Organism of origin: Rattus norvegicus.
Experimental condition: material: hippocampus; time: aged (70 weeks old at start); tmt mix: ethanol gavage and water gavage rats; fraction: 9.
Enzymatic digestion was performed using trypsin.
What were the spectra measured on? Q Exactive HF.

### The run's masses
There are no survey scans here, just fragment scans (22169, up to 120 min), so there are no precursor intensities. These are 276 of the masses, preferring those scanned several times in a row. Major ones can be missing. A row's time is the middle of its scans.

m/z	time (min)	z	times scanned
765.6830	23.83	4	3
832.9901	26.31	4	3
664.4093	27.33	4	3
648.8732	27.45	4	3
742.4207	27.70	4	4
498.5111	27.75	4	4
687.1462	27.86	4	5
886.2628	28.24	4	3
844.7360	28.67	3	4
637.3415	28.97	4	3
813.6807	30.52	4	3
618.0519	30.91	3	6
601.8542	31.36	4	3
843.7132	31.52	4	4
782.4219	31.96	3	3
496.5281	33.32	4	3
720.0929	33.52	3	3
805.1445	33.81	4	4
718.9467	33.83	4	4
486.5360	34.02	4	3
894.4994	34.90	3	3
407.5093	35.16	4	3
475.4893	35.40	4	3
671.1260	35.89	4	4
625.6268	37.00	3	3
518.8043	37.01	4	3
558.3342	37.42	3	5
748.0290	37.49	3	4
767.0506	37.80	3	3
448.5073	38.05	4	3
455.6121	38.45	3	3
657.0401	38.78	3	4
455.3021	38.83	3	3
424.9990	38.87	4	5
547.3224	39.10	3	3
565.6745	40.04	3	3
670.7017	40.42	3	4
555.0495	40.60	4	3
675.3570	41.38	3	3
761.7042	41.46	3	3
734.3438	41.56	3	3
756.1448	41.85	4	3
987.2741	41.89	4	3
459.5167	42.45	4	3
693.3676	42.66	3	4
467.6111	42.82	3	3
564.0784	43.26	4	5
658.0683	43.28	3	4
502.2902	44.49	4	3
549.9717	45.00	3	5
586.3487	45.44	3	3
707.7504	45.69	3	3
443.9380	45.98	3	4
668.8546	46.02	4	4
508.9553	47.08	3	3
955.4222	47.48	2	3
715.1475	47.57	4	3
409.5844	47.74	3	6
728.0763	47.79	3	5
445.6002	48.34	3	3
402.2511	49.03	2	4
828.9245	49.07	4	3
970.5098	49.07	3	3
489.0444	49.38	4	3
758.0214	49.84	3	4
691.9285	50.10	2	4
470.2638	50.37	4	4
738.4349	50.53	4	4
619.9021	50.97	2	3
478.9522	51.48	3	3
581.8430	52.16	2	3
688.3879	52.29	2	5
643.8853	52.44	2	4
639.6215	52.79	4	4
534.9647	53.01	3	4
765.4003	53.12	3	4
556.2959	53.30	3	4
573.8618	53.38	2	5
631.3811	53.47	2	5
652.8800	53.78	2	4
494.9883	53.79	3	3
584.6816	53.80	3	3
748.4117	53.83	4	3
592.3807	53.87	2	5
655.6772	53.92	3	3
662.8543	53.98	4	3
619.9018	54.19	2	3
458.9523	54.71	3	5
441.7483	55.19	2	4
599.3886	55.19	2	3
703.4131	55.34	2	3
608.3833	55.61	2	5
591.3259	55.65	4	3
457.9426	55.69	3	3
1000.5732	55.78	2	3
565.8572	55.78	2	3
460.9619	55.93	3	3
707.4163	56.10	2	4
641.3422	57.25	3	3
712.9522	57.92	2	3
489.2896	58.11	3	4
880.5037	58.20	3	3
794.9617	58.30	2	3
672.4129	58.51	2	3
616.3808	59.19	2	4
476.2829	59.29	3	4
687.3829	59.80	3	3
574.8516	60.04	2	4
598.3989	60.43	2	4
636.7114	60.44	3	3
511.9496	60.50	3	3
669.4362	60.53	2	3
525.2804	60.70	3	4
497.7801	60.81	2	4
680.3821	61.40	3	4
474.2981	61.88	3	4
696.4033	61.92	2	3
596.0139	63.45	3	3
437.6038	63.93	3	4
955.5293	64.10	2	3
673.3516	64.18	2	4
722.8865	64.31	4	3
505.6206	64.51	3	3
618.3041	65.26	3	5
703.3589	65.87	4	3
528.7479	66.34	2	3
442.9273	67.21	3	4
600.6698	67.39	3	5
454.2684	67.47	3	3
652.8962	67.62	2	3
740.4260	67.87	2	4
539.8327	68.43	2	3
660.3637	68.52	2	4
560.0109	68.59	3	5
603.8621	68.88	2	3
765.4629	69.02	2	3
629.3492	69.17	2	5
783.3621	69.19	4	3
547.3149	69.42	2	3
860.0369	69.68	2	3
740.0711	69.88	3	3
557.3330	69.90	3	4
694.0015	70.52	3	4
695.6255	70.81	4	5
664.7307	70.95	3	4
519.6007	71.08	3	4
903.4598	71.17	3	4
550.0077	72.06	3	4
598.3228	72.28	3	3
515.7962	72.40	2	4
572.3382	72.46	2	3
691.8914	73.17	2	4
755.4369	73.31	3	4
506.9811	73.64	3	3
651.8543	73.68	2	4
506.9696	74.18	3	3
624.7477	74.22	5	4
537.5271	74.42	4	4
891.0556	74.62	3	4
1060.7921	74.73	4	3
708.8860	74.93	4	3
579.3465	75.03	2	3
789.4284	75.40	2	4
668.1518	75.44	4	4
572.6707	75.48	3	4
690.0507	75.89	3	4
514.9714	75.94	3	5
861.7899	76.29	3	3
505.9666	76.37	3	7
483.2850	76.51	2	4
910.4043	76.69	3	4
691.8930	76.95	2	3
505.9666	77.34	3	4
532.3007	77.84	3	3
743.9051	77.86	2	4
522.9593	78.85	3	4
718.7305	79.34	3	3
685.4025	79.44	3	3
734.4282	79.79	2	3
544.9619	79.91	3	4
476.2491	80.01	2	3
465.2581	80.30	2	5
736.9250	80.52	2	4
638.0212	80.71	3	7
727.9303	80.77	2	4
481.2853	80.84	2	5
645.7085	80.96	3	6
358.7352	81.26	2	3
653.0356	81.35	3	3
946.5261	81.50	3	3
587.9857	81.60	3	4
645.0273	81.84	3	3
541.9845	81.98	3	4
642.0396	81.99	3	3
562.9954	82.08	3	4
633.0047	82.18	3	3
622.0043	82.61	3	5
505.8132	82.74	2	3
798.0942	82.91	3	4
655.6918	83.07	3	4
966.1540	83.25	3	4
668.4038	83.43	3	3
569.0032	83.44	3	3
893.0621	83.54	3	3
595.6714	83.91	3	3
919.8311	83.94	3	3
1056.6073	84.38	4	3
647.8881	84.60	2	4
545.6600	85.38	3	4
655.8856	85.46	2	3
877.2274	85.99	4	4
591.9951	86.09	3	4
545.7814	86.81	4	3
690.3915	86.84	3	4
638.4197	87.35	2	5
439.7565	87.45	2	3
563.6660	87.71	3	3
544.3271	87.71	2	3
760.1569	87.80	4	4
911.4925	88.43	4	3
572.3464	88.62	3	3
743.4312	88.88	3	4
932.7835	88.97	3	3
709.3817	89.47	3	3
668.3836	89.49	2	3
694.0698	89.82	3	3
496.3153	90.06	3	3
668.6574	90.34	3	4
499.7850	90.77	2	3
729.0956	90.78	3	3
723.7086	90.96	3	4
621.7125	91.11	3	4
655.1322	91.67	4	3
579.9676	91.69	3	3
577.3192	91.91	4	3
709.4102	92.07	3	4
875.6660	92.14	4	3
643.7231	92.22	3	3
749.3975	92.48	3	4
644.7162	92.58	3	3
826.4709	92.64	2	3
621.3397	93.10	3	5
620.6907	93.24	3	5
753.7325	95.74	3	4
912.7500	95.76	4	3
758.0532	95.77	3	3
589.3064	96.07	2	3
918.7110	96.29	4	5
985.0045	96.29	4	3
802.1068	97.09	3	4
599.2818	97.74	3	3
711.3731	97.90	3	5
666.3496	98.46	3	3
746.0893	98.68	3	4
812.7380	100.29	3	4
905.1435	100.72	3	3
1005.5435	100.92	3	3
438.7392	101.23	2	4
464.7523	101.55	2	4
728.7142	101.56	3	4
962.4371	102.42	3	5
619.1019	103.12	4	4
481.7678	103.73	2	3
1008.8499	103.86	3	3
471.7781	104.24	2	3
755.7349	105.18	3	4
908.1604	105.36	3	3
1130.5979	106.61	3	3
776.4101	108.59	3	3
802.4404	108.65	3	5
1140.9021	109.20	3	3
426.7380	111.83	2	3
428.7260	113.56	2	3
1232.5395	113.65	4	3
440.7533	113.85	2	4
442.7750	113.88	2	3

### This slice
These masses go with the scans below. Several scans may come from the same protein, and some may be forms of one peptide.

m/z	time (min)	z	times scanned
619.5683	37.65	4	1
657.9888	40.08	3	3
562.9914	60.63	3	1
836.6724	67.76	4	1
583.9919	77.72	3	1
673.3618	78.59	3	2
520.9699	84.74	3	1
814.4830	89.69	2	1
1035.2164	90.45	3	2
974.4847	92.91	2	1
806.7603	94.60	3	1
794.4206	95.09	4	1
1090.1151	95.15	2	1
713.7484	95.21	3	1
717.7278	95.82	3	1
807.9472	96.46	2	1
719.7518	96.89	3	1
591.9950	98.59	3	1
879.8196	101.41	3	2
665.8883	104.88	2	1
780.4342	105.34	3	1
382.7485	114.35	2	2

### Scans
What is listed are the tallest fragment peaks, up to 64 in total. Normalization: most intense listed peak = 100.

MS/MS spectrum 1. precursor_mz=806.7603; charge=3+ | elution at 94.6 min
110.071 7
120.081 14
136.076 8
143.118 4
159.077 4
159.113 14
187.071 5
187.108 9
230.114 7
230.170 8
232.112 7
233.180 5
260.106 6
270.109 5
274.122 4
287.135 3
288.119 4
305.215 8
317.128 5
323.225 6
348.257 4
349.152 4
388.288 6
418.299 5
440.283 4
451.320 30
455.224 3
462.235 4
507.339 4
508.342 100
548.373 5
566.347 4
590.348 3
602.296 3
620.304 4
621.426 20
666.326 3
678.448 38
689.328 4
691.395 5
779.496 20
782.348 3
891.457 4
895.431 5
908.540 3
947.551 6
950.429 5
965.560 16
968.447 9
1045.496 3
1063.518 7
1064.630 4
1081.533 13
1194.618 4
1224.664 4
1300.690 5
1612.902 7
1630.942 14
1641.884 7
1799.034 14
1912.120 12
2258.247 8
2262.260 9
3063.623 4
Best match: SVTQGFSFNILC[Carbamidomethyl]VGETGIGK[TMTpro] - firm
Source protein: Septin-8 (Septin8, B0BNF1)
Assignments: imm F (120.081), int TG (159.077), a2 (159.113), int GE (187.071), b2 (187.108), int TQ (230.114), int C[Carbamidomethyl]V-CO (232.112), int C[Carbamidomethyl]V (260.106), int GET-H2O (270.109), int LC[Carbamidomethyl] (274.122), int TQG (287.135), int GET (288.119), cleaved tag (305.215), int C[Carbamidomethyl]VG (317.128), int SFN (349.152), y1 (451.320), b5-H2O (455.224), int SFNI (462.235), y2 (508.342), b6-H2O (602.296), b6 (620.304), y3 (621.426), y4 (678.448), b7-H2O (689.328), y5 (779.496), y6 (908.540), y7-H2O (947.551), y7 (965.560), b9 (968.447), b10-H2O (1063.518), y8 (1064.630), b10 (1081.533), b11 (1194.618), y9 (1224.664)

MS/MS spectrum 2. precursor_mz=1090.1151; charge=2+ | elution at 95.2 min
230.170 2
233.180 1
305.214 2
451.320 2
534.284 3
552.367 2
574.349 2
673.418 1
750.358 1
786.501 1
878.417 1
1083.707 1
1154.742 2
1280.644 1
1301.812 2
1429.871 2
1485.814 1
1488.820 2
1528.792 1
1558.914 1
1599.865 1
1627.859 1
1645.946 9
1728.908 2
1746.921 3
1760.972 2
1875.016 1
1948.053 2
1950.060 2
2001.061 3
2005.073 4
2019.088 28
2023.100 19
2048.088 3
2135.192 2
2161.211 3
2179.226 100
Best match: not identified

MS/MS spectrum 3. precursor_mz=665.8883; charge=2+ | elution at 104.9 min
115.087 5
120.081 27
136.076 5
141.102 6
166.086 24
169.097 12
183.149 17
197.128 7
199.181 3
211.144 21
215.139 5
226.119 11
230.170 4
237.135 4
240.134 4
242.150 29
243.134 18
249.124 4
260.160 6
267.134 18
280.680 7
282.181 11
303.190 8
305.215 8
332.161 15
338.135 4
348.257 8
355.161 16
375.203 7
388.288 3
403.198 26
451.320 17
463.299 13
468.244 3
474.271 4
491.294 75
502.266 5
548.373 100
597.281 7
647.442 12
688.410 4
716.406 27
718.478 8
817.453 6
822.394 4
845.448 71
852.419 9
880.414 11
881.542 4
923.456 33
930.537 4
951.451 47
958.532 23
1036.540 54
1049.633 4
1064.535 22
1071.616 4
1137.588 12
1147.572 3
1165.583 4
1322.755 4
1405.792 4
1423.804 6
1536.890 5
Best match: [TMTpro]-WPQELLQL - good
Source protein: Neurochondrin (Ncdn, O35095)
Assignments: y2-H2O (242.150), y2-NH3 (243.134), y2 (260.160), cleaved tag (305.215), int PQE (355.161), a1 (463.299), int PQEL (468.244), b1 (491.294), a3 (688.410), b3 (716.406), a4 (817.453), b4 (845.448), a5 (930.537), b5 (958.532), b6 (1071.616)

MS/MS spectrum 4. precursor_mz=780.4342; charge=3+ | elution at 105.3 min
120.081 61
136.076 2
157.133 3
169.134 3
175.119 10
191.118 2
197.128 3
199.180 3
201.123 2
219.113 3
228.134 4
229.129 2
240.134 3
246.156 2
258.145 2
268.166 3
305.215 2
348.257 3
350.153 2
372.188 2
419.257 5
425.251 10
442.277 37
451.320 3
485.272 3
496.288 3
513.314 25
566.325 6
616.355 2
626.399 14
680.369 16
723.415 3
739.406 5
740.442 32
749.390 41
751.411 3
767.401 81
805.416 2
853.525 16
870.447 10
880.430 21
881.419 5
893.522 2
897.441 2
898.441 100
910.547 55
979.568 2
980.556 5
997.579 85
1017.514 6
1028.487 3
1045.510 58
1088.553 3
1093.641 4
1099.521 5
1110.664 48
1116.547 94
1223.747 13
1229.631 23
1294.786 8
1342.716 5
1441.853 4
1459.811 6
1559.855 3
Best match: [TMTpro]-NFNSMFAIISGLNLAPVAR - firm
Source protein: Rap guanine nucleotide exchange factor 2 (Rapgef2, F1M386)
Assignments: imm F (120.081), int PV-CO (169.134), y1 (175.119), int FA-CO (191.118), int PV (197.128), int IS (201.123), int FA (219.113), int LN (228.134), y2-NH3 (229.129), int ISG-H2O (240.134), y2 (246.156), int ISG (258.145), int APV (268.166), cleaved tag (305.215), int MFA (350.153), int SGLN (372.188), b1 (419.257), y4-NH3 (425.251), y4 (442.277), y5-NH3 (496.288), y5 (513.314), b2 (566.325), y6 (626.399), b3 (680.369), y7-NH3 (723.415), a4 (739.406), y7 (740.442), b4-H2O (749.390), b4 (767.401), y8 (853.525), a5 (870.447), b5-H2O (880.430), b5-NH3 (881.419), y9-NH3 (893.522), b5 (898.441), y9 (910.547), y10-H2O (979.568), y10-NH3 (980.556), y10 (997.579), a6 (1017.514), b6-NH3 (1028.487), b6 (1045.510), a7 (1088.553), y11-NH3 (1093.641), b7-NH3 (1099.521), y11 (1110.664), b7 (1116.547), y12 (1223.747), b8 (1229.631), y13 (1294.786), b9 (1342.716), y14 (1441.853)

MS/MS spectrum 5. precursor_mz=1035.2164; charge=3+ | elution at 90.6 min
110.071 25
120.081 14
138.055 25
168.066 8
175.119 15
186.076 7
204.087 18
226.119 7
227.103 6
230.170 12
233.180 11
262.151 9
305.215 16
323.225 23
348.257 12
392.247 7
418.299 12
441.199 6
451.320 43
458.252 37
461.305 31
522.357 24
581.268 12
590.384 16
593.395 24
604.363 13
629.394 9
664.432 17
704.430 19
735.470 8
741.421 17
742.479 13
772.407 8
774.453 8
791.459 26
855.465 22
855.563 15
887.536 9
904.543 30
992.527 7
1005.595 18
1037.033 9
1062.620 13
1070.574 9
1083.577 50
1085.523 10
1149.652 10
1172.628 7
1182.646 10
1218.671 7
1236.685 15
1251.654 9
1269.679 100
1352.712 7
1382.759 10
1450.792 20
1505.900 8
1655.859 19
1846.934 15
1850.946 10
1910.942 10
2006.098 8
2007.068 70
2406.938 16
Best match: [TMTpro]-SVVNSITGSSNVGDTLPTGQLSNIPWR - firm
Source protein: AP-3 complex subunit mu-1 (Ap3m1, P53676)
Assignments: y1 (175.119), cleaved tag (305.215), b1 (392.247), y3 (458.252), b3 (590.384), b4 (704.430), y6 (772.407), b5 (791.459), b6 (904.543), b7 (1005.595), b8 (1062.620), y9 (1070.574), b9 (1149.652), b10-H2O (1218.671), b10 (1236.685), y11-NH3 (1251.654), y17-NH3 (1850.946)

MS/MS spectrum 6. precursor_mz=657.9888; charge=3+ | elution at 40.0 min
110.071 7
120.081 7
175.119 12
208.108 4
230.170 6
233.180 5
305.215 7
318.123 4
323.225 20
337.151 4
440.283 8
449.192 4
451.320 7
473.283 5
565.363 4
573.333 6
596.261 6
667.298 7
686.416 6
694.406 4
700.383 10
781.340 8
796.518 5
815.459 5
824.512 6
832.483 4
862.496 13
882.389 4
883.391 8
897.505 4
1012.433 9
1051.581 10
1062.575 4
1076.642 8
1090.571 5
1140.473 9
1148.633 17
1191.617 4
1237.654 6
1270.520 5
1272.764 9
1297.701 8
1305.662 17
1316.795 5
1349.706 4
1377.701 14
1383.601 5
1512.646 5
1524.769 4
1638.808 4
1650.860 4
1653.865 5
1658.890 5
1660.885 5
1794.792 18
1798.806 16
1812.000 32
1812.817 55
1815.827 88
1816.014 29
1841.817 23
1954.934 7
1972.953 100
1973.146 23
Best match: [TMTpro]-RELEEETNAFNC[Carbamidomethyl]R - good
Source protein: Septin-8 (Septin8, B0BNF1)
Assignments: imm F (120.081), y1 (175.119), cleaved tag (305.215), y2-NH3 (318.123), y3 (449.192), b2-NH3 (573.333), y4 (596.261), y5 (667.298), b3-NH3 (686.416), y6 (781.340), b4-NH3 (815.459), b4 (832.483), y7 (882.389), a6 (1062.575), b6 (1090.571), y9 (1140.473), b7 (1191.617), b8 (1305.662)

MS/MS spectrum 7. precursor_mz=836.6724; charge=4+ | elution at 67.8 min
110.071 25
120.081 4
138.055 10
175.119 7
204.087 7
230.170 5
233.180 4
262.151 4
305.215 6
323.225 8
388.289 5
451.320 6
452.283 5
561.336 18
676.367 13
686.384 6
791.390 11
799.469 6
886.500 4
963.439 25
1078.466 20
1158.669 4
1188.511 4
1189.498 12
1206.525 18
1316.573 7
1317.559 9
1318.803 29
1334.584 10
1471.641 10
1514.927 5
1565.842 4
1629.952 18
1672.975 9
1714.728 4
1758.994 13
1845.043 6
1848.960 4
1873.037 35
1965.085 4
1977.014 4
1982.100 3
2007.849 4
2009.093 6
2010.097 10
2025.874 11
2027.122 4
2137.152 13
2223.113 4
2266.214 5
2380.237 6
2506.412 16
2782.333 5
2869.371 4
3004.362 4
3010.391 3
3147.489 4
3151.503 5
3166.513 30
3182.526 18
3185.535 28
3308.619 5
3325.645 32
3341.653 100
Best match: [TMTpro]-FSFLSK[TMTpro]PVDENHQQDGDDDSLVSR - firm
Source protein: Nuclear pore complex protein Nup98-Nup96 (Nup98, P49793)
Assignments: imm H (110.071), imm F (120.081), y1 (175.119), y2 (262.151), cleaved tag (305.215), b1 (452.283), y5 (561.336), y6 (676.367), b3 (686.384), y7 (791.390), b4 (799.469), b5 (886.500), y9 (963.439), y10 (1078.466), y11-H2O (1188.511), y11-NH3 (1189.498), y11 (1206.525), y12-H2O (1316.573), y12-NH3 (1317.559), b6 (1318.803), y12 (1334.584), y13 (1471.641), b8 (1514.927), b9 (1629.952), y15 (1714.728), b10 (1758.994), a11 (1845.043), b11 (1873.037), a12 (1982.100), y18-H2O (2007.849), b12 (2010.097), y18 (2025.874), b14 (2266.214)

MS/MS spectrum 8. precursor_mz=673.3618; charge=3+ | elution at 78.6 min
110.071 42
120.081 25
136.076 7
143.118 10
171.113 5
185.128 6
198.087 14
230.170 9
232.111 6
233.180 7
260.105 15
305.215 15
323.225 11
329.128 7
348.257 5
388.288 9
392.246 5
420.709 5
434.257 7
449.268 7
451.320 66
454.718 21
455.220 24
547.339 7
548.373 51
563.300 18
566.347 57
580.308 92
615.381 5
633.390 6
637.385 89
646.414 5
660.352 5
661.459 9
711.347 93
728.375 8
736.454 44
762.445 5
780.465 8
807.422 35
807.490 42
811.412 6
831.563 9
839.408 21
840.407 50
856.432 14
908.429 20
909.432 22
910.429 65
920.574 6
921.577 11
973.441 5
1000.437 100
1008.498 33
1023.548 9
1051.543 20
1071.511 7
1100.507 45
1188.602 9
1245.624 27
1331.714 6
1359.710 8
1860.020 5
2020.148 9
Best match: [TMTpro]-SGMMQC[Carbamidomethyl]VIAVADK[TMTpro] - firm
Source protein: Phosphatidylinositol 4-kinase alpha (Pi4ka, O08662)
Assignments: cleaved tag (305.215), b1 (392.246), b2 (449.268), y1 (451.320), y2 (566.347), b3 (580.308), y3 (637.385), b4 (711.347), y4 (736.454), y5 (807.490), a5 (811.412), b5 (839.408), y6 (920.574)

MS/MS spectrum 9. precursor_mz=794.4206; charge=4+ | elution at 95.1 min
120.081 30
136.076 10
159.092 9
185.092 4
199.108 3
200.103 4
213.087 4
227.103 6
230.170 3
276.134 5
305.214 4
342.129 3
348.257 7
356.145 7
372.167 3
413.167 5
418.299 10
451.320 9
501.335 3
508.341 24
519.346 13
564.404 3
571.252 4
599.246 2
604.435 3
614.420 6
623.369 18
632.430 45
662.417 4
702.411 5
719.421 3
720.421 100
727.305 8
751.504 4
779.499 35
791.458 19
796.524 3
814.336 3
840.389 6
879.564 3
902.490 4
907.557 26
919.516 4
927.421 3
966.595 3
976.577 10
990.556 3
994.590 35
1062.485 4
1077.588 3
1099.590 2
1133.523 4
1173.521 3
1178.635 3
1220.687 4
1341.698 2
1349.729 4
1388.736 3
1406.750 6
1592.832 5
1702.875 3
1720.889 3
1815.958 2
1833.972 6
Best match: [TMTpro]-ITLFQSPEEGWQLYTSAQAPDGK[TMTpro] - firm
Source protein: Noelin-2 (Olfm2, Q568Y7)
Assignments: imm F (120.081), imm Y (136.076), imm W (159.092), int SP (185.092), int PE-CO (199.108), int AQ (200.103), int PD (213.087), int PE (227.103), int FQ (276.134), cleaved tag (305.214), int PEE (356.145), int GWQ (372.167), int PEEG (413.167), b1 (418.299), y1 (451.320), b2-H2O (501.335), y2 (508.341), b2 (519.346), int PEEGW (599.246), a3 (604.435), b3-H2O (614.420), y3 (623.369), b3 (632.430), y4-H2O (702.411), y4 (720.421), int PEEGWQ (727.305), a4 (751.504), b4 (779.499), y5 (791.458), a5 (879.564), y6-NH3 (902.490), b5 (907.557), y6 (919.516), a6 (966.595), b6-H2O (976.577), y7 (990.556), b6 (994.590), y8 (1077.588), y9 (1178.635), b8 (1220.687), y10 (1341.698), b9 (1349.729), b10-H2O (1388.736), b10 (1406.750), b11 (1592.832), b12-H2O (1702.875), b12 (1720.889), b13-H2O (1815.958), b13 (1833.972)

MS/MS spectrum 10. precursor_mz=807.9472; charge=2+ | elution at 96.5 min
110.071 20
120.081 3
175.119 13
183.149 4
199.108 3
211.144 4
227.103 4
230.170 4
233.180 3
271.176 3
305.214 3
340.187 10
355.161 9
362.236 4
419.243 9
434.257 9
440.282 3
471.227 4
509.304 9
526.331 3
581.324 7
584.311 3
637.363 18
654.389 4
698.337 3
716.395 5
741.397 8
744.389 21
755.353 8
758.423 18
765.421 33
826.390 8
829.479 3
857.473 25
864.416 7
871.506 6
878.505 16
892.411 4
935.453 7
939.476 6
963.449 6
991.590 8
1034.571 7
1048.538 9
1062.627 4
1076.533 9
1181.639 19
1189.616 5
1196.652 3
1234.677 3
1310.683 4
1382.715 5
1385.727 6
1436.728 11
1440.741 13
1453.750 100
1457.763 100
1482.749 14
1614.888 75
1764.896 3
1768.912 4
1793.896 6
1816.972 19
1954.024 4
Best match: [TMTpro]-EFYIPLEMLR - firm
Source protein: Phosphatidylinositol 4-kinase alpha (Pi4ka, O08662)
Assignments: imm F (120.081), y1 (175.119), y2-NH3 (271.176), cleaved tag (305.214), int PLE (340.187), y3 (419.243), b1 (434.257), int PLEM (471.227), b2 (581.324), int PLEML (584.311), a3 (716.395), y6-NH3 (741.397), b3 (744.389), y6 (758.423), a4 (829.479), b4 (857.473), y7 (871.506), y8 (1034.571), y9 (1181.639), b7 (1196.652), precursor (1614.888)

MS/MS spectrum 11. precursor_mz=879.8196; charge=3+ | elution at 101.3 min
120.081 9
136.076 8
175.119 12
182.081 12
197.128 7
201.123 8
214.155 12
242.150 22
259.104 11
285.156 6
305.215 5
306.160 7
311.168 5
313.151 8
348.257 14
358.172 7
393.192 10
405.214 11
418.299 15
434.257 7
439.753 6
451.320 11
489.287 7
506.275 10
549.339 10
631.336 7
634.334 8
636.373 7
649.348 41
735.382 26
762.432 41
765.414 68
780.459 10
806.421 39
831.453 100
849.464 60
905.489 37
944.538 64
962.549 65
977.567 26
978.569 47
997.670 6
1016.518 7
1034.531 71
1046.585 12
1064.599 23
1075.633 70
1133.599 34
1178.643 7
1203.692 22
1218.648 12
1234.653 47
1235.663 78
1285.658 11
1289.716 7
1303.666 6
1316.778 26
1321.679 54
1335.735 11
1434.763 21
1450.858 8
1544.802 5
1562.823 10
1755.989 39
Best match: [TMTpro]-ESQISLLQLSTVEVATQLSMR - firm
Source protein: Rap guanine nucleotide exchange factor 2 (Rapgef2, F1M386)
Assignments: y1 (175.119), int IS (201.123), int QI-CO (214.155), int QI (242.150), cleaved tag (305.215), y2 (306.160), y3 (393.192), b1 (434.257), y4 (506.275), b3-H2O (631.336), y5 (634.334), b3 (649.348), y6 (735.382), b4 (762.432), y7 (806.421), b5-H2O (831.453), b5 (849.464), y8 (905.489), b6-H2O (944.538), b6 (962.549), y9-H2O (1016.518), y9 (1034.531), b7 (1075.633), y10 (1133.599), b8 (1203.692), y11 (1234.653), y12-H2O (1303.666), b9 (1316.778), y12 (1321.679), y13 (1434.763), y14-H2O (1544.802), y14 (1562.823)

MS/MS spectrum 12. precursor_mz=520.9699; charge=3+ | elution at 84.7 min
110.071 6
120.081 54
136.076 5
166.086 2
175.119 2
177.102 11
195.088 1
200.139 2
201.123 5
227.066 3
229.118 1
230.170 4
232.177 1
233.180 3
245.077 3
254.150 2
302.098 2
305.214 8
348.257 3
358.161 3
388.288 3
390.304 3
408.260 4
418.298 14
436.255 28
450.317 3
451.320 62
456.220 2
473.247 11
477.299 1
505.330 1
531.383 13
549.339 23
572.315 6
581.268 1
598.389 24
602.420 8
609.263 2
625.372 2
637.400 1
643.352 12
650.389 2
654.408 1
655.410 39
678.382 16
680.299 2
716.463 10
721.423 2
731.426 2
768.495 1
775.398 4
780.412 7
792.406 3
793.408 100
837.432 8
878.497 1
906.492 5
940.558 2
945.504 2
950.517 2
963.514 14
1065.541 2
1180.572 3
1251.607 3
Best match: [TMTpro]-MLEDLGFK[TMTpro] - firm
Source protein: RanBP-type and C3HC4-type zinc finger-containing protein 1 (Rbck1, Q62921)
Assignments: imm F (120.081), int DL-CO (201.123), int ED-H2O (227.066), int DL (229.118), int ED (245.077), cleaved tag (305.214), int LED (358.161), a1 (408.260), b1 (436.255), y1 (451.320), b2 (549.339), y2 (598.389), y3-H2O (637.400), a3 (650.389), y3 (655.410), b3 (678.382), y4 (768.495), b4-H2O (775.398), b4 (793.408), a5 (878.497), b5 (906.492), b6-H2O (945.504), b6 (963.514)

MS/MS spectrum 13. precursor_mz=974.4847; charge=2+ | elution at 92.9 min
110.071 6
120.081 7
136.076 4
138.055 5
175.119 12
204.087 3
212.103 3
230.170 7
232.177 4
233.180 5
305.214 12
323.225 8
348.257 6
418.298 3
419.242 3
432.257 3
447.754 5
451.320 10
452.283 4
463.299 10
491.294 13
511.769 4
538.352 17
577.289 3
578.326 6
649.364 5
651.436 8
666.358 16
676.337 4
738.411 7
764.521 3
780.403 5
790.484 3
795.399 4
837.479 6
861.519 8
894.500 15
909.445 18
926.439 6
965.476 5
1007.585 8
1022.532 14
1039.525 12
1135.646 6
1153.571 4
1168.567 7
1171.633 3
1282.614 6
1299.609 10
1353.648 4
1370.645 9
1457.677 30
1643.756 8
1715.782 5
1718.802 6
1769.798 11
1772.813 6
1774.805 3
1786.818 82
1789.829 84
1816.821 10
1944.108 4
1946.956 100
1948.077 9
Best match: [TMTpro]-WSAMEIMEAYSVAR - firm
Source protein: Voltage-gated potassium channel subunit beta-1 (Kcnab1, P63144)
Assignments: imm Y (136.076), y1 (175.119), cleaved tag (305.214), y4 (432.257), a1 (463.299), b1 (491.294), b2 (578.326), b3 (649.364), y6 (666.358), b4 (780.403), y7 (795.399), b5 (909.445), y8 (926.439), precursor-H2O^2 (965.476), b6 (1022.532), y9 (1039.525), b7 (1153.571), y10 (1168.567), b8 (1282.614), y11 (1299.609), b9 (1353.648), y12 (1370.645), y13 (1457.677)

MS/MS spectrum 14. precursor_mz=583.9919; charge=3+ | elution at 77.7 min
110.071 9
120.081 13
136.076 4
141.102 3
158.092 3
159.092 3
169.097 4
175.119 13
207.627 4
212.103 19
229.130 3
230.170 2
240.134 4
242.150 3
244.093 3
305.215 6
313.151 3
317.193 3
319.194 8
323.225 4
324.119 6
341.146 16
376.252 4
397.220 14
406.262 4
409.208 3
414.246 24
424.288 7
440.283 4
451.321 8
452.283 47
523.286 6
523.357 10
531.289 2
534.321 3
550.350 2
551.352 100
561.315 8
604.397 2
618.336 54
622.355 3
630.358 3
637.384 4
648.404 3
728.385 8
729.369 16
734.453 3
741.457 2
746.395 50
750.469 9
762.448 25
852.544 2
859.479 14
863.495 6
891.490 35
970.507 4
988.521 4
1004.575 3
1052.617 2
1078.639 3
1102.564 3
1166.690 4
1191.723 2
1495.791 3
Best match: [TMTpro]-FVPNELQGFPAAR - firm
Source protein: RCG31274 (Klhdc7a, A6ITN4)
Assignments: imm F (120.081), int PA-CO (141.102), y1-NH3 (158.092), int PA (169.097), y1 (175.119), y4^2 (207.627), int PN (212.103), y2-NH3 (229.130), int PAA (240.134), int LQ (242.150), int NE (244.093), cleaved tag (305.215), y3 (317.193), int PNE (341.146), y4-NH3 (397.220), y4 (414.246), a1 (424.288), b1 (452.283), a2 (523.357), b2 (551.352), y5 (561.315), y6 (618.336), b3 (648.404), y7-NH3 (729.369), a4 (734.453), y7 (746.395), b4 (762.448), y8 (859.479), a5 (863.495), b5 (891.490), y9-H2O (970.507), y9 (988.521), b6 (1004.575), y10 (1102.564)

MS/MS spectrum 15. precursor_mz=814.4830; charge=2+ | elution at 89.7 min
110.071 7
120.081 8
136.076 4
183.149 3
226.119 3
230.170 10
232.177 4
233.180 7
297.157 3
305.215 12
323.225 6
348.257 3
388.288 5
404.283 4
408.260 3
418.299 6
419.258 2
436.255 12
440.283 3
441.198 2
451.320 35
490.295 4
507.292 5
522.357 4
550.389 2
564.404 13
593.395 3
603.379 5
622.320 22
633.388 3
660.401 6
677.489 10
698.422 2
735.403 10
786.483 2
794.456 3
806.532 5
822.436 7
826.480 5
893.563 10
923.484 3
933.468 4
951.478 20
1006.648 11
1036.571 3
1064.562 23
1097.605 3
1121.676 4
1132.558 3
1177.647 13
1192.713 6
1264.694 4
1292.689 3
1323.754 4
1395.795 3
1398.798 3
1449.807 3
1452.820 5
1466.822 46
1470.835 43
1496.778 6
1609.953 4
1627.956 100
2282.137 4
Best match: [TMTpro]-MADLSELLK[TMTpro] - firm
Source protein: Heme oxygenase 2 (Hmox2, P23711)
Assignments: cleaved tag (305.215), a1 (408.260), b1 (436.255), y1 (451.320), b2 (507.292), y2 (564.404), b3 (622.320), y3 (677.489), b4 (735.403), y4 (806.532), b5 (822.436), y5 (893.563), a6 (923.484), b6-H2O (933.468), b6 (951.478), y6 (1006.648), a7 (1036.571), b7 (1064.562), y7 (1121.676), b8 (1177.647), y8 (1192.713), precursor (1627.956)

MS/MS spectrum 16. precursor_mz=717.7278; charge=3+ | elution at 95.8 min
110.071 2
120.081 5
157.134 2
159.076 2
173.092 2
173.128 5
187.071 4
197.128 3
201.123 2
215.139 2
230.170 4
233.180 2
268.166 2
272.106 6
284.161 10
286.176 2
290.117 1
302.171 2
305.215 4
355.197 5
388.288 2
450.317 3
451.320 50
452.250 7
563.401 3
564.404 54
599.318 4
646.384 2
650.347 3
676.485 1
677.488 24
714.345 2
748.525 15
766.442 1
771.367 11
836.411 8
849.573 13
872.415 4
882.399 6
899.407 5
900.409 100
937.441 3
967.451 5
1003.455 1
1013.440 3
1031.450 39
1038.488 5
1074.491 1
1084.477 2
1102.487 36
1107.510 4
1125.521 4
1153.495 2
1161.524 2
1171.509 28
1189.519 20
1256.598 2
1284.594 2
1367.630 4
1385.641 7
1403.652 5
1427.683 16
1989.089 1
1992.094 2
Best match: [TMTpro]-M[Oxidation]FDGEMASLTAILK[TMTpro] - firm
Source protein: protein-ribulosamine 3-kinase (Fn3krp, F7F739)
Assignments: imm F (120.081), int AS (159.076), int TA (173.092), int SL-CO (173.128), int GE (187.071), int LT-H2O (197.128), int SL (201.123), int LT (215.139), int LTA-H2O (268.166), int MAS-H2O (272.106), int SLT-H2O (284.161), int LTA (286.176), int MAS (290.117), int SLT (302.171), cleaved tag (305.215), y1 (451.320), b1 (452.250), y2 (564.404), b2 (599.318), b3-CH4SO (650.347), y3 (677.488), b3 (714.345), y4 (748.525), b4 (771.367), b5-CH4SO (836.411), y5 (849.573), a5 (872.415), b5-H2O (882.399), b5 (900.409), b6-CH4SO (967.451), a6 (1003.455), b6-H2O (1013.440), b6 (1031.450), b7-CH4SO (1038.488), a7 (1074.491), b7-H2O (1084.477), b7 (1102.487), b8-CH4SO (1125.521), a8 (1161.524), b8-H2O (1171.509), b8 (1189.519), b9-H2O (1284.594), b10-H2O (1385.641), b10 (1403.652)

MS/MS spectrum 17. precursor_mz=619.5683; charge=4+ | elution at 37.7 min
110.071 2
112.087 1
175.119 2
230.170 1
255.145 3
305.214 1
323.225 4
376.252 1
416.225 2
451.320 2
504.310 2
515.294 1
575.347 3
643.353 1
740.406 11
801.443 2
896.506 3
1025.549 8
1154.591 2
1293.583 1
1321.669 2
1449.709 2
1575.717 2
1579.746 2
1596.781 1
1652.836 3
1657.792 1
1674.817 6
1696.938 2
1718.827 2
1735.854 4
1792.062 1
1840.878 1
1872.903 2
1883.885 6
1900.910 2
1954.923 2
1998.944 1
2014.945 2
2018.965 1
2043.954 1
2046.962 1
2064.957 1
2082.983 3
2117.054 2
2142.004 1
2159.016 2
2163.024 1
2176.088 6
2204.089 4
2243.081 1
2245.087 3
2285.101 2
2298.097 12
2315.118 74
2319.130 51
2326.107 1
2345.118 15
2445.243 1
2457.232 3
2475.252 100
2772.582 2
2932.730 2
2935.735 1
Best match: [TMTpro]-AQAPELQQEEERPGAVGSPR and a sodium ion in place of a proton (+21.982 Da), position not fixed by the fragments - good
Source protein: IQ motif and SEC7 domain-containing protein 3 (Iqsec3, Q76M68)
Assignments: imm R-NH3 (112.087), y1 (175.119), y2-NH3 (255.145), cleaved tag (305.214), b1 (376.252), y4 (416.225), b2 (504.310), y5 (515.294), b3 (575.347), y7 (643.353), y8 (740.406), y9 (896.506), y10 (1025.549), y11 (1154.591), b9 (1321.669), b11 (1579.746), y15 (1652.836), b12-NH3 (1718.827), b12 (1735.854), b14-NH3 (1872.903), y17-NH3 (1883.885), y17 (1900.910), y18-NH3 (1954.923), y19-NH3 (2082.983), b17 (2117.054), a18 (2176.088), b18 (2204.089), precursor (2475.252)

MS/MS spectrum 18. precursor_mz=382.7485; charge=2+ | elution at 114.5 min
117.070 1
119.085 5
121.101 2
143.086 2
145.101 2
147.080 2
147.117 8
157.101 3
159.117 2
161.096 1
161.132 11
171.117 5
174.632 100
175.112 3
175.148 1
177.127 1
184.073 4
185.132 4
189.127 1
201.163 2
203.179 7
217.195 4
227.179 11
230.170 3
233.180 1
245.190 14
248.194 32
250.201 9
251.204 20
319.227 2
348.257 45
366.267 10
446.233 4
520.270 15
Best match: unassigned

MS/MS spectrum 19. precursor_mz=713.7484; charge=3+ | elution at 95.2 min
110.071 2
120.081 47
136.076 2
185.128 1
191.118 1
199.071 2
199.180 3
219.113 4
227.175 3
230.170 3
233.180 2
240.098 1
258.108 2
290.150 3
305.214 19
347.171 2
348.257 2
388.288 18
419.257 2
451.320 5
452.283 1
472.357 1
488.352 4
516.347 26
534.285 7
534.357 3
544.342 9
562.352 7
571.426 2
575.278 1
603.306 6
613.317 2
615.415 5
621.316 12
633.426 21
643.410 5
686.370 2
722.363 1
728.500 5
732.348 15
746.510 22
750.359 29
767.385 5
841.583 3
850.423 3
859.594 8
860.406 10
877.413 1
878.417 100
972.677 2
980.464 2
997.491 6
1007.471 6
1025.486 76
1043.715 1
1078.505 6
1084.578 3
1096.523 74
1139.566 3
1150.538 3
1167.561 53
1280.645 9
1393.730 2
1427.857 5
Best match: [TMTpro]-NDSEQFAALLLVT[Dehydrated]K[TMTpro] - good
Source protein: Neurochondrin (Ncdn, O35095)
Assignments: imm F (120.081), int AL (185.128), int FA-CO (191.118), int LL-CO (199.180), int FA (219.113), int LL (227.175), int EQ-H2O (240.098), int EQ (258.108), int FAA (290.150), cleaved tag (305.214), int QFA (347.171), b1 (419.257), y1 (451.320), y2-H2O (516.347), b2 (534.285), y2 (534.357), b3-H2O (603.306), y3-H2O (615.415), b3 (621.316), y3 (633.426), a4 (722.363), y4-H2O (728.500), b4-H2O (732.348), y4 (746.510), b4 (750.359), y5-H2O (841.583), a5 (850.423), y5 (859.594), b5-H2O (860.406), b5 (878.417), y6 (972.677), a6 (997.491), b6-H2O (1007.471), b6 (1025.486), y7 (1043.715), b7-H2O (1078.505), b7 (1096.523), a8 (1139.566), b8-NH3 (1150.538), b8 (1167.561), b9 (1280.645), b10 (1393.730)

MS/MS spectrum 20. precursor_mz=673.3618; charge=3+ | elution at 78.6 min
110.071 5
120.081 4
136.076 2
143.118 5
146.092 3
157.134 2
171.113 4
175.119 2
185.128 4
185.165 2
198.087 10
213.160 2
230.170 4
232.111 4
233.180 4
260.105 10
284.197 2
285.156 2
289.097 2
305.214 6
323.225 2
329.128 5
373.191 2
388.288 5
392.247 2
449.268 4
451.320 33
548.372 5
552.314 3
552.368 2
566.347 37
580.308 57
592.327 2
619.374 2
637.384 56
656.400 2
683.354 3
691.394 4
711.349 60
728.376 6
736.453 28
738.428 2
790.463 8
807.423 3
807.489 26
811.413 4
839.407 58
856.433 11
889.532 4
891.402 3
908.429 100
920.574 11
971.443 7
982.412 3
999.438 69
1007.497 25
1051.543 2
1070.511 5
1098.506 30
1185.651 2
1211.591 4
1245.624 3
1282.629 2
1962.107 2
The same precursor as scan 8 and at about the same time. Recurring here: scan 8's b4, b5, y1, y2, y3, y4, y5 and y6.
Best match: [TMTpro]-SGMMQC[Carbamidomethyl]VIAVADK[TMTpro] - firm
Source protein: Phosphatidylinositol 4-kinase alpha (Pi4ka, O08662)
Assignments: int AV-CO (143.118), int IA-CO (157.134), int AV (171.113), int IA (185.128), int VI-CO (185.165), int VI (213.160), int MQ-CO (232.111), int MQ (260.105), int VIA (284.197), int QC[Carbamidomethyl] (289.097), cleaved tag (305.214), int C[Carbamidomethyl]VI (373.191), b1 (392.247), b2 (449.268), y1 (451.320), a3 (552.314), y2 (566.347), b3 (580.308), y3-H2O (619.374), y3 (637.384), a4 (683.354), b4 (711.349), y4 (736.453), y5-NH3 (790.463), y5 (807.489), a5 (811.413), b5 (839.407), y6 (920.574), a6 (971.443), b6-NH3 (982.412), b6 (999.438), a7 (1070.511), b7 (1098.506), b8 (1211.591), b9 (1282.629)

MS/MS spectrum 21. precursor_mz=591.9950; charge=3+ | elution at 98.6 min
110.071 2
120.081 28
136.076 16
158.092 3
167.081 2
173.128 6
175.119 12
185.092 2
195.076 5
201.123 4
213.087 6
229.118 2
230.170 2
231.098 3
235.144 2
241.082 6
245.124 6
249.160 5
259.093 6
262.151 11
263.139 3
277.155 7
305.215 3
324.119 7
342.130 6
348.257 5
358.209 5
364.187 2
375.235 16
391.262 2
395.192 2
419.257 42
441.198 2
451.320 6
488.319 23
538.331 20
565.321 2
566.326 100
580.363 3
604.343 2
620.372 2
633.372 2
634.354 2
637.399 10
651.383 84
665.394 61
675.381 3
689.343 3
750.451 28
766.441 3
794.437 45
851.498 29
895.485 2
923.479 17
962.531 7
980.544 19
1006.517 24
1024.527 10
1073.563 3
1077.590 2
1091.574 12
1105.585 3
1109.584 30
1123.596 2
Best match: [TMTpro]-NFVEETVYLLSR - firm
Source protein: Vacuolar protein sorting-associated protein 41 homolog (Vps41, A0A8I5ZWM9)
Assignments: imm F (120.081), imm Y (136.076), y1-NH3 (158.092), int TV-CO (173.128), y1 (175.119), int TV (201.123), int ET-H2O (213.087), int VE (229.118), int ET (231.098), int VY-CO (235.144), int EE-H2O (241.082), y2-NH3 (245.124), int YL-CO (249.160), int EE (259.093), y2 (262.151), int VY (263.139), int YL (277.155), cleaved tag (305.215), y3-NH3 (358.209), int TVY (364.187), y3 (375.235), a1 (391.262), b1 (419.257), y4 (488.319), a2 (538.331), b2 (566.326), y5-H2O (633.372), y5-NH3 (634.354), a3 (637.399), y5 (651.383), b3 (665.394), y6 (750.451), a4 (766.441), b4 (794.437), y7 (851.498), a5 (895.485), b5 (923.479), y8-H2O (962.531), y8 (980.544), b6-H2O (1006.517), b6 (1024.527), y9-H2O (1091.574), b7-H2O (1105.585), y9 (1109.584), b7 (1123.596)

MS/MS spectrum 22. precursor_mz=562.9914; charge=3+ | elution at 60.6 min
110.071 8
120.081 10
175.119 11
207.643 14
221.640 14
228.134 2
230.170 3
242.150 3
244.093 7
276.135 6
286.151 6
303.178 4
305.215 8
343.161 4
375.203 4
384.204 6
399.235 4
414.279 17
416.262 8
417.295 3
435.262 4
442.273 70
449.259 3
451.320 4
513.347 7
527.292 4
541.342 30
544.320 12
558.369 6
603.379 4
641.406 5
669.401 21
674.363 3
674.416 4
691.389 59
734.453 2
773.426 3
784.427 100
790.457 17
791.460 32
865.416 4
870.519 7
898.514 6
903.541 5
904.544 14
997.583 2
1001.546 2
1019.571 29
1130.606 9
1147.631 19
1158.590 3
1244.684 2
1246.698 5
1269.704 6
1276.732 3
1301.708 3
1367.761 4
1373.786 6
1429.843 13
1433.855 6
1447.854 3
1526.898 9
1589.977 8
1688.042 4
Best match: [TMTpro]-HVQDIVFQLQR - firm
Source protein: PRKCA-binding protein (Pick1, Q9EP80)
Assignments: imm H (110.071), imm F (120.081), y1 (175.119), b1^2 (221.640), int VQ (228.134), int QL (242.150), int QD (244.093), int FQ (276.135), y2-NH3 (286.151), y2 (303.178), cleaved tag (305.215), int VQD (343.161), int VFQ (375.203), b4-NH3^2 (384.204), y3-NH3 (399.235), a1 (414.279), y3 (416.262), b1 (442.273), b5^2 (449.259), a2 (513.347), y4-NH3 (527.292), b2 (541.342), y4 (544.320), a3 (641.406), b3 (669.401), y5-NH3 (674.363), y5 (691.389), y6-NH3 (773.426), b4 (784.427), y6 (790.457), y7 (903.541), y8-NH3 (1001.546), b9-NH3 (1367.761)

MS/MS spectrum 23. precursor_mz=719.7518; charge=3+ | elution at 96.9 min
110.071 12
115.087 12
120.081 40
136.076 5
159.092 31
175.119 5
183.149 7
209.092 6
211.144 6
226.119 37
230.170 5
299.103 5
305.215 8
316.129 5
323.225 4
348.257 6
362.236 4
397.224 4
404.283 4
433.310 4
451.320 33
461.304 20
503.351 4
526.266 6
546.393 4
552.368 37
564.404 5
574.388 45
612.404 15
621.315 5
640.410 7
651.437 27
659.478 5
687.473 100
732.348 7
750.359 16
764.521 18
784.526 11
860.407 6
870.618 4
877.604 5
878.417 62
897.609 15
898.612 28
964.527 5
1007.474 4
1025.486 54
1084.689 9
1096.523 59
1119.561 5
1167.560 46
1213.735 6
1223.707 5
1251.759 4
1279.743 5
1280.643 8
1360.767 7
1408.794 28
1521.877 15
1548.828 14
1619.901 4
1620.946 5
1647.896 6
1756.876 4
Relative to scan 19, this peptide measures about 18.01 Da heavier. Shared peaks include that scan's b3, b4, b5, b6, b7, b8, b9 and y1. Moved by the same mass: scan 19's y2 to 552.368, y3 to 651.437, y4 to 764.521, y5 to 877.604.
Best match: [TMTpro]-NDSEQFAALLLVTK[TMTpro] - firm
Source protein: Neurochondrin (Ncdn, O35095)
Assignments: imm F (120.081), cleaved tag (305.215), y1-H2O (433.310), y1 (451.320), y2 (552.368), b3 (621.315), y3 (651.437), b4-H2O (732.348), b4 (750.359), y4 (764.521), b5-H2O (860.407), y5 (877.604), b5 (878.417), b6-H2O (1007.474), b6 (1025.486), b7 (1096.523), b8 (1167.560), b9 (1280.643)

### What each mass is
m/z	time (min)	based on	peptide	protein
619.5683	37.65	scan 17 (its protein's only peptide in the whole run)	[TMTpro]-AQAPELQQEEERPGAVGSPR, carrying a sodium ion in place of a proton (+21.982 Da) at an undetermined site	Iqsec3 (rests on one peptide)
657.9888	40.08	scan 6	[TMTpro]-RELEEETNAFNC[Carbamidomethyl]R	Septin8
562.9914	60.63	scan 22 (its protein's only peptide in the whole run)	[TMTpro]-HVQDIVFQLQR	Pick1 (rests on one peptide)
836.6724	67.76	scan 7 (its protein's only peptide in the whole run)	[TMTpro]-FSFLSK[TMTpro]PVDENHQQDGDDDSLVSR	Nup98 (rests on one peptide)
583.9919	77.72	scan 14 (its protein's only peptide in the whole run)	[TMTpro]-FVPNELQGFPAAR	Klhdc7a (rests on one peptide)
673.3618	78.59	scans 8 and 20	[TMTpro]-SGMMQC[Carbamidomethyl]VIAVADK[TMTpro]	Pi4ka
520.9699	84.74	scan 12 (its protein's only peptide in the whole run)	[TMTpro]-MLEDLGFK[TMTpro]	Rbck1 (rests on one peptide)
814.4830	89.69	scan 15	[TMTpro]-MADLSELLK[TMTpro]	Hmox2
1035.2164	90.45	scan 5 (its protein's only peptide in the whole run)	[TMTpro]-SVVNSITGSSNVGDTLPTGQLSNIPWR	Ap3m1 (rests on one peptide)
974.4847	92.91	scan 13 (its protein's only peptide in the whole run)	[TMTpro]-WSAMEIMEAYSVAR	Kcnab1 (rests on one peptide)
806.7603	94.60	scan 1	SVTQGFSFNILC[Carbamidomethyl]VGETGIGK[TMTpro]	Septin8
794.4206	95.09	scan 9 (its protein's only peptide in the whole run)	[TMTpro]-ITLFQSPEEGWQLYTSAQAPDGK[TMTpro]	Olfm2 (rests on one peptide)
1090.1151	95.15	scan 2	no label	-
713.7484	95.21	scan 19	[TMTpro]-NDSEQFAALLLVT[Dehydrated]K[TMTpro]	Ncdn
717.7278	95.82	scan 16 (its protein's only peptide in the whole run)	[TMTpro]-M[Oxidation]FDGEMASLTAILK[TMTpro]	Fn3krp (rests on one peptide)
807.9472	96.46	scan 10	[TMTpro]-EFYIPLEMLR	Pi4ka
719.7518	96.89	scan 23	[TMTpro]-NDSEQFAALLLVTK[TMTpro]	Ncdn
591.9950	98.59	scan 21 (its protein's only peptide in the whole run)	[TMTpro]-NFVEETVYLLSR	Vps41 (rests on one peptide)
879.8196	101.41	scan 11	[TMTpro]-ESQISLLQLSTVEVATQLSMR	Rapgef2
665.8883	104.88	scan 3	[TMTpro]-WPQELLQL	Ncdn
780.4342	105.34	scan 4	[TMTpro]-NFNSMFAIISGLNLAPVAR	Rapgef2
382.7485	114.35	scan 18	no label	-

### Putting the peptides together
- Scans 1 and 6: 2 peptides of Septin-8 (Septin8, B0BNF1). These scans cover residues 38-57 and 389-401 of its 442 residues.
- Scans 3, 19 and 23: 2 peptides of Neurochondrin (Ncdn, O35095). These scans cover residues 48-61 and 663-670 of its 729 residues.
- Scans 4 and 11: 2 peptides of Rap guanine nucleotide exchange factor 2 (Rapgef2, F1M386). These scans cover residues 708-728 and 803-821 of its 1496 residues.
- Scans 8, 10 and 20: 2 peptides of Phosphatidylinositol 4-kinase alpha (Pi4ka, O08662). These scans cover residues 315-324 and 924-936 of its 2096 residues.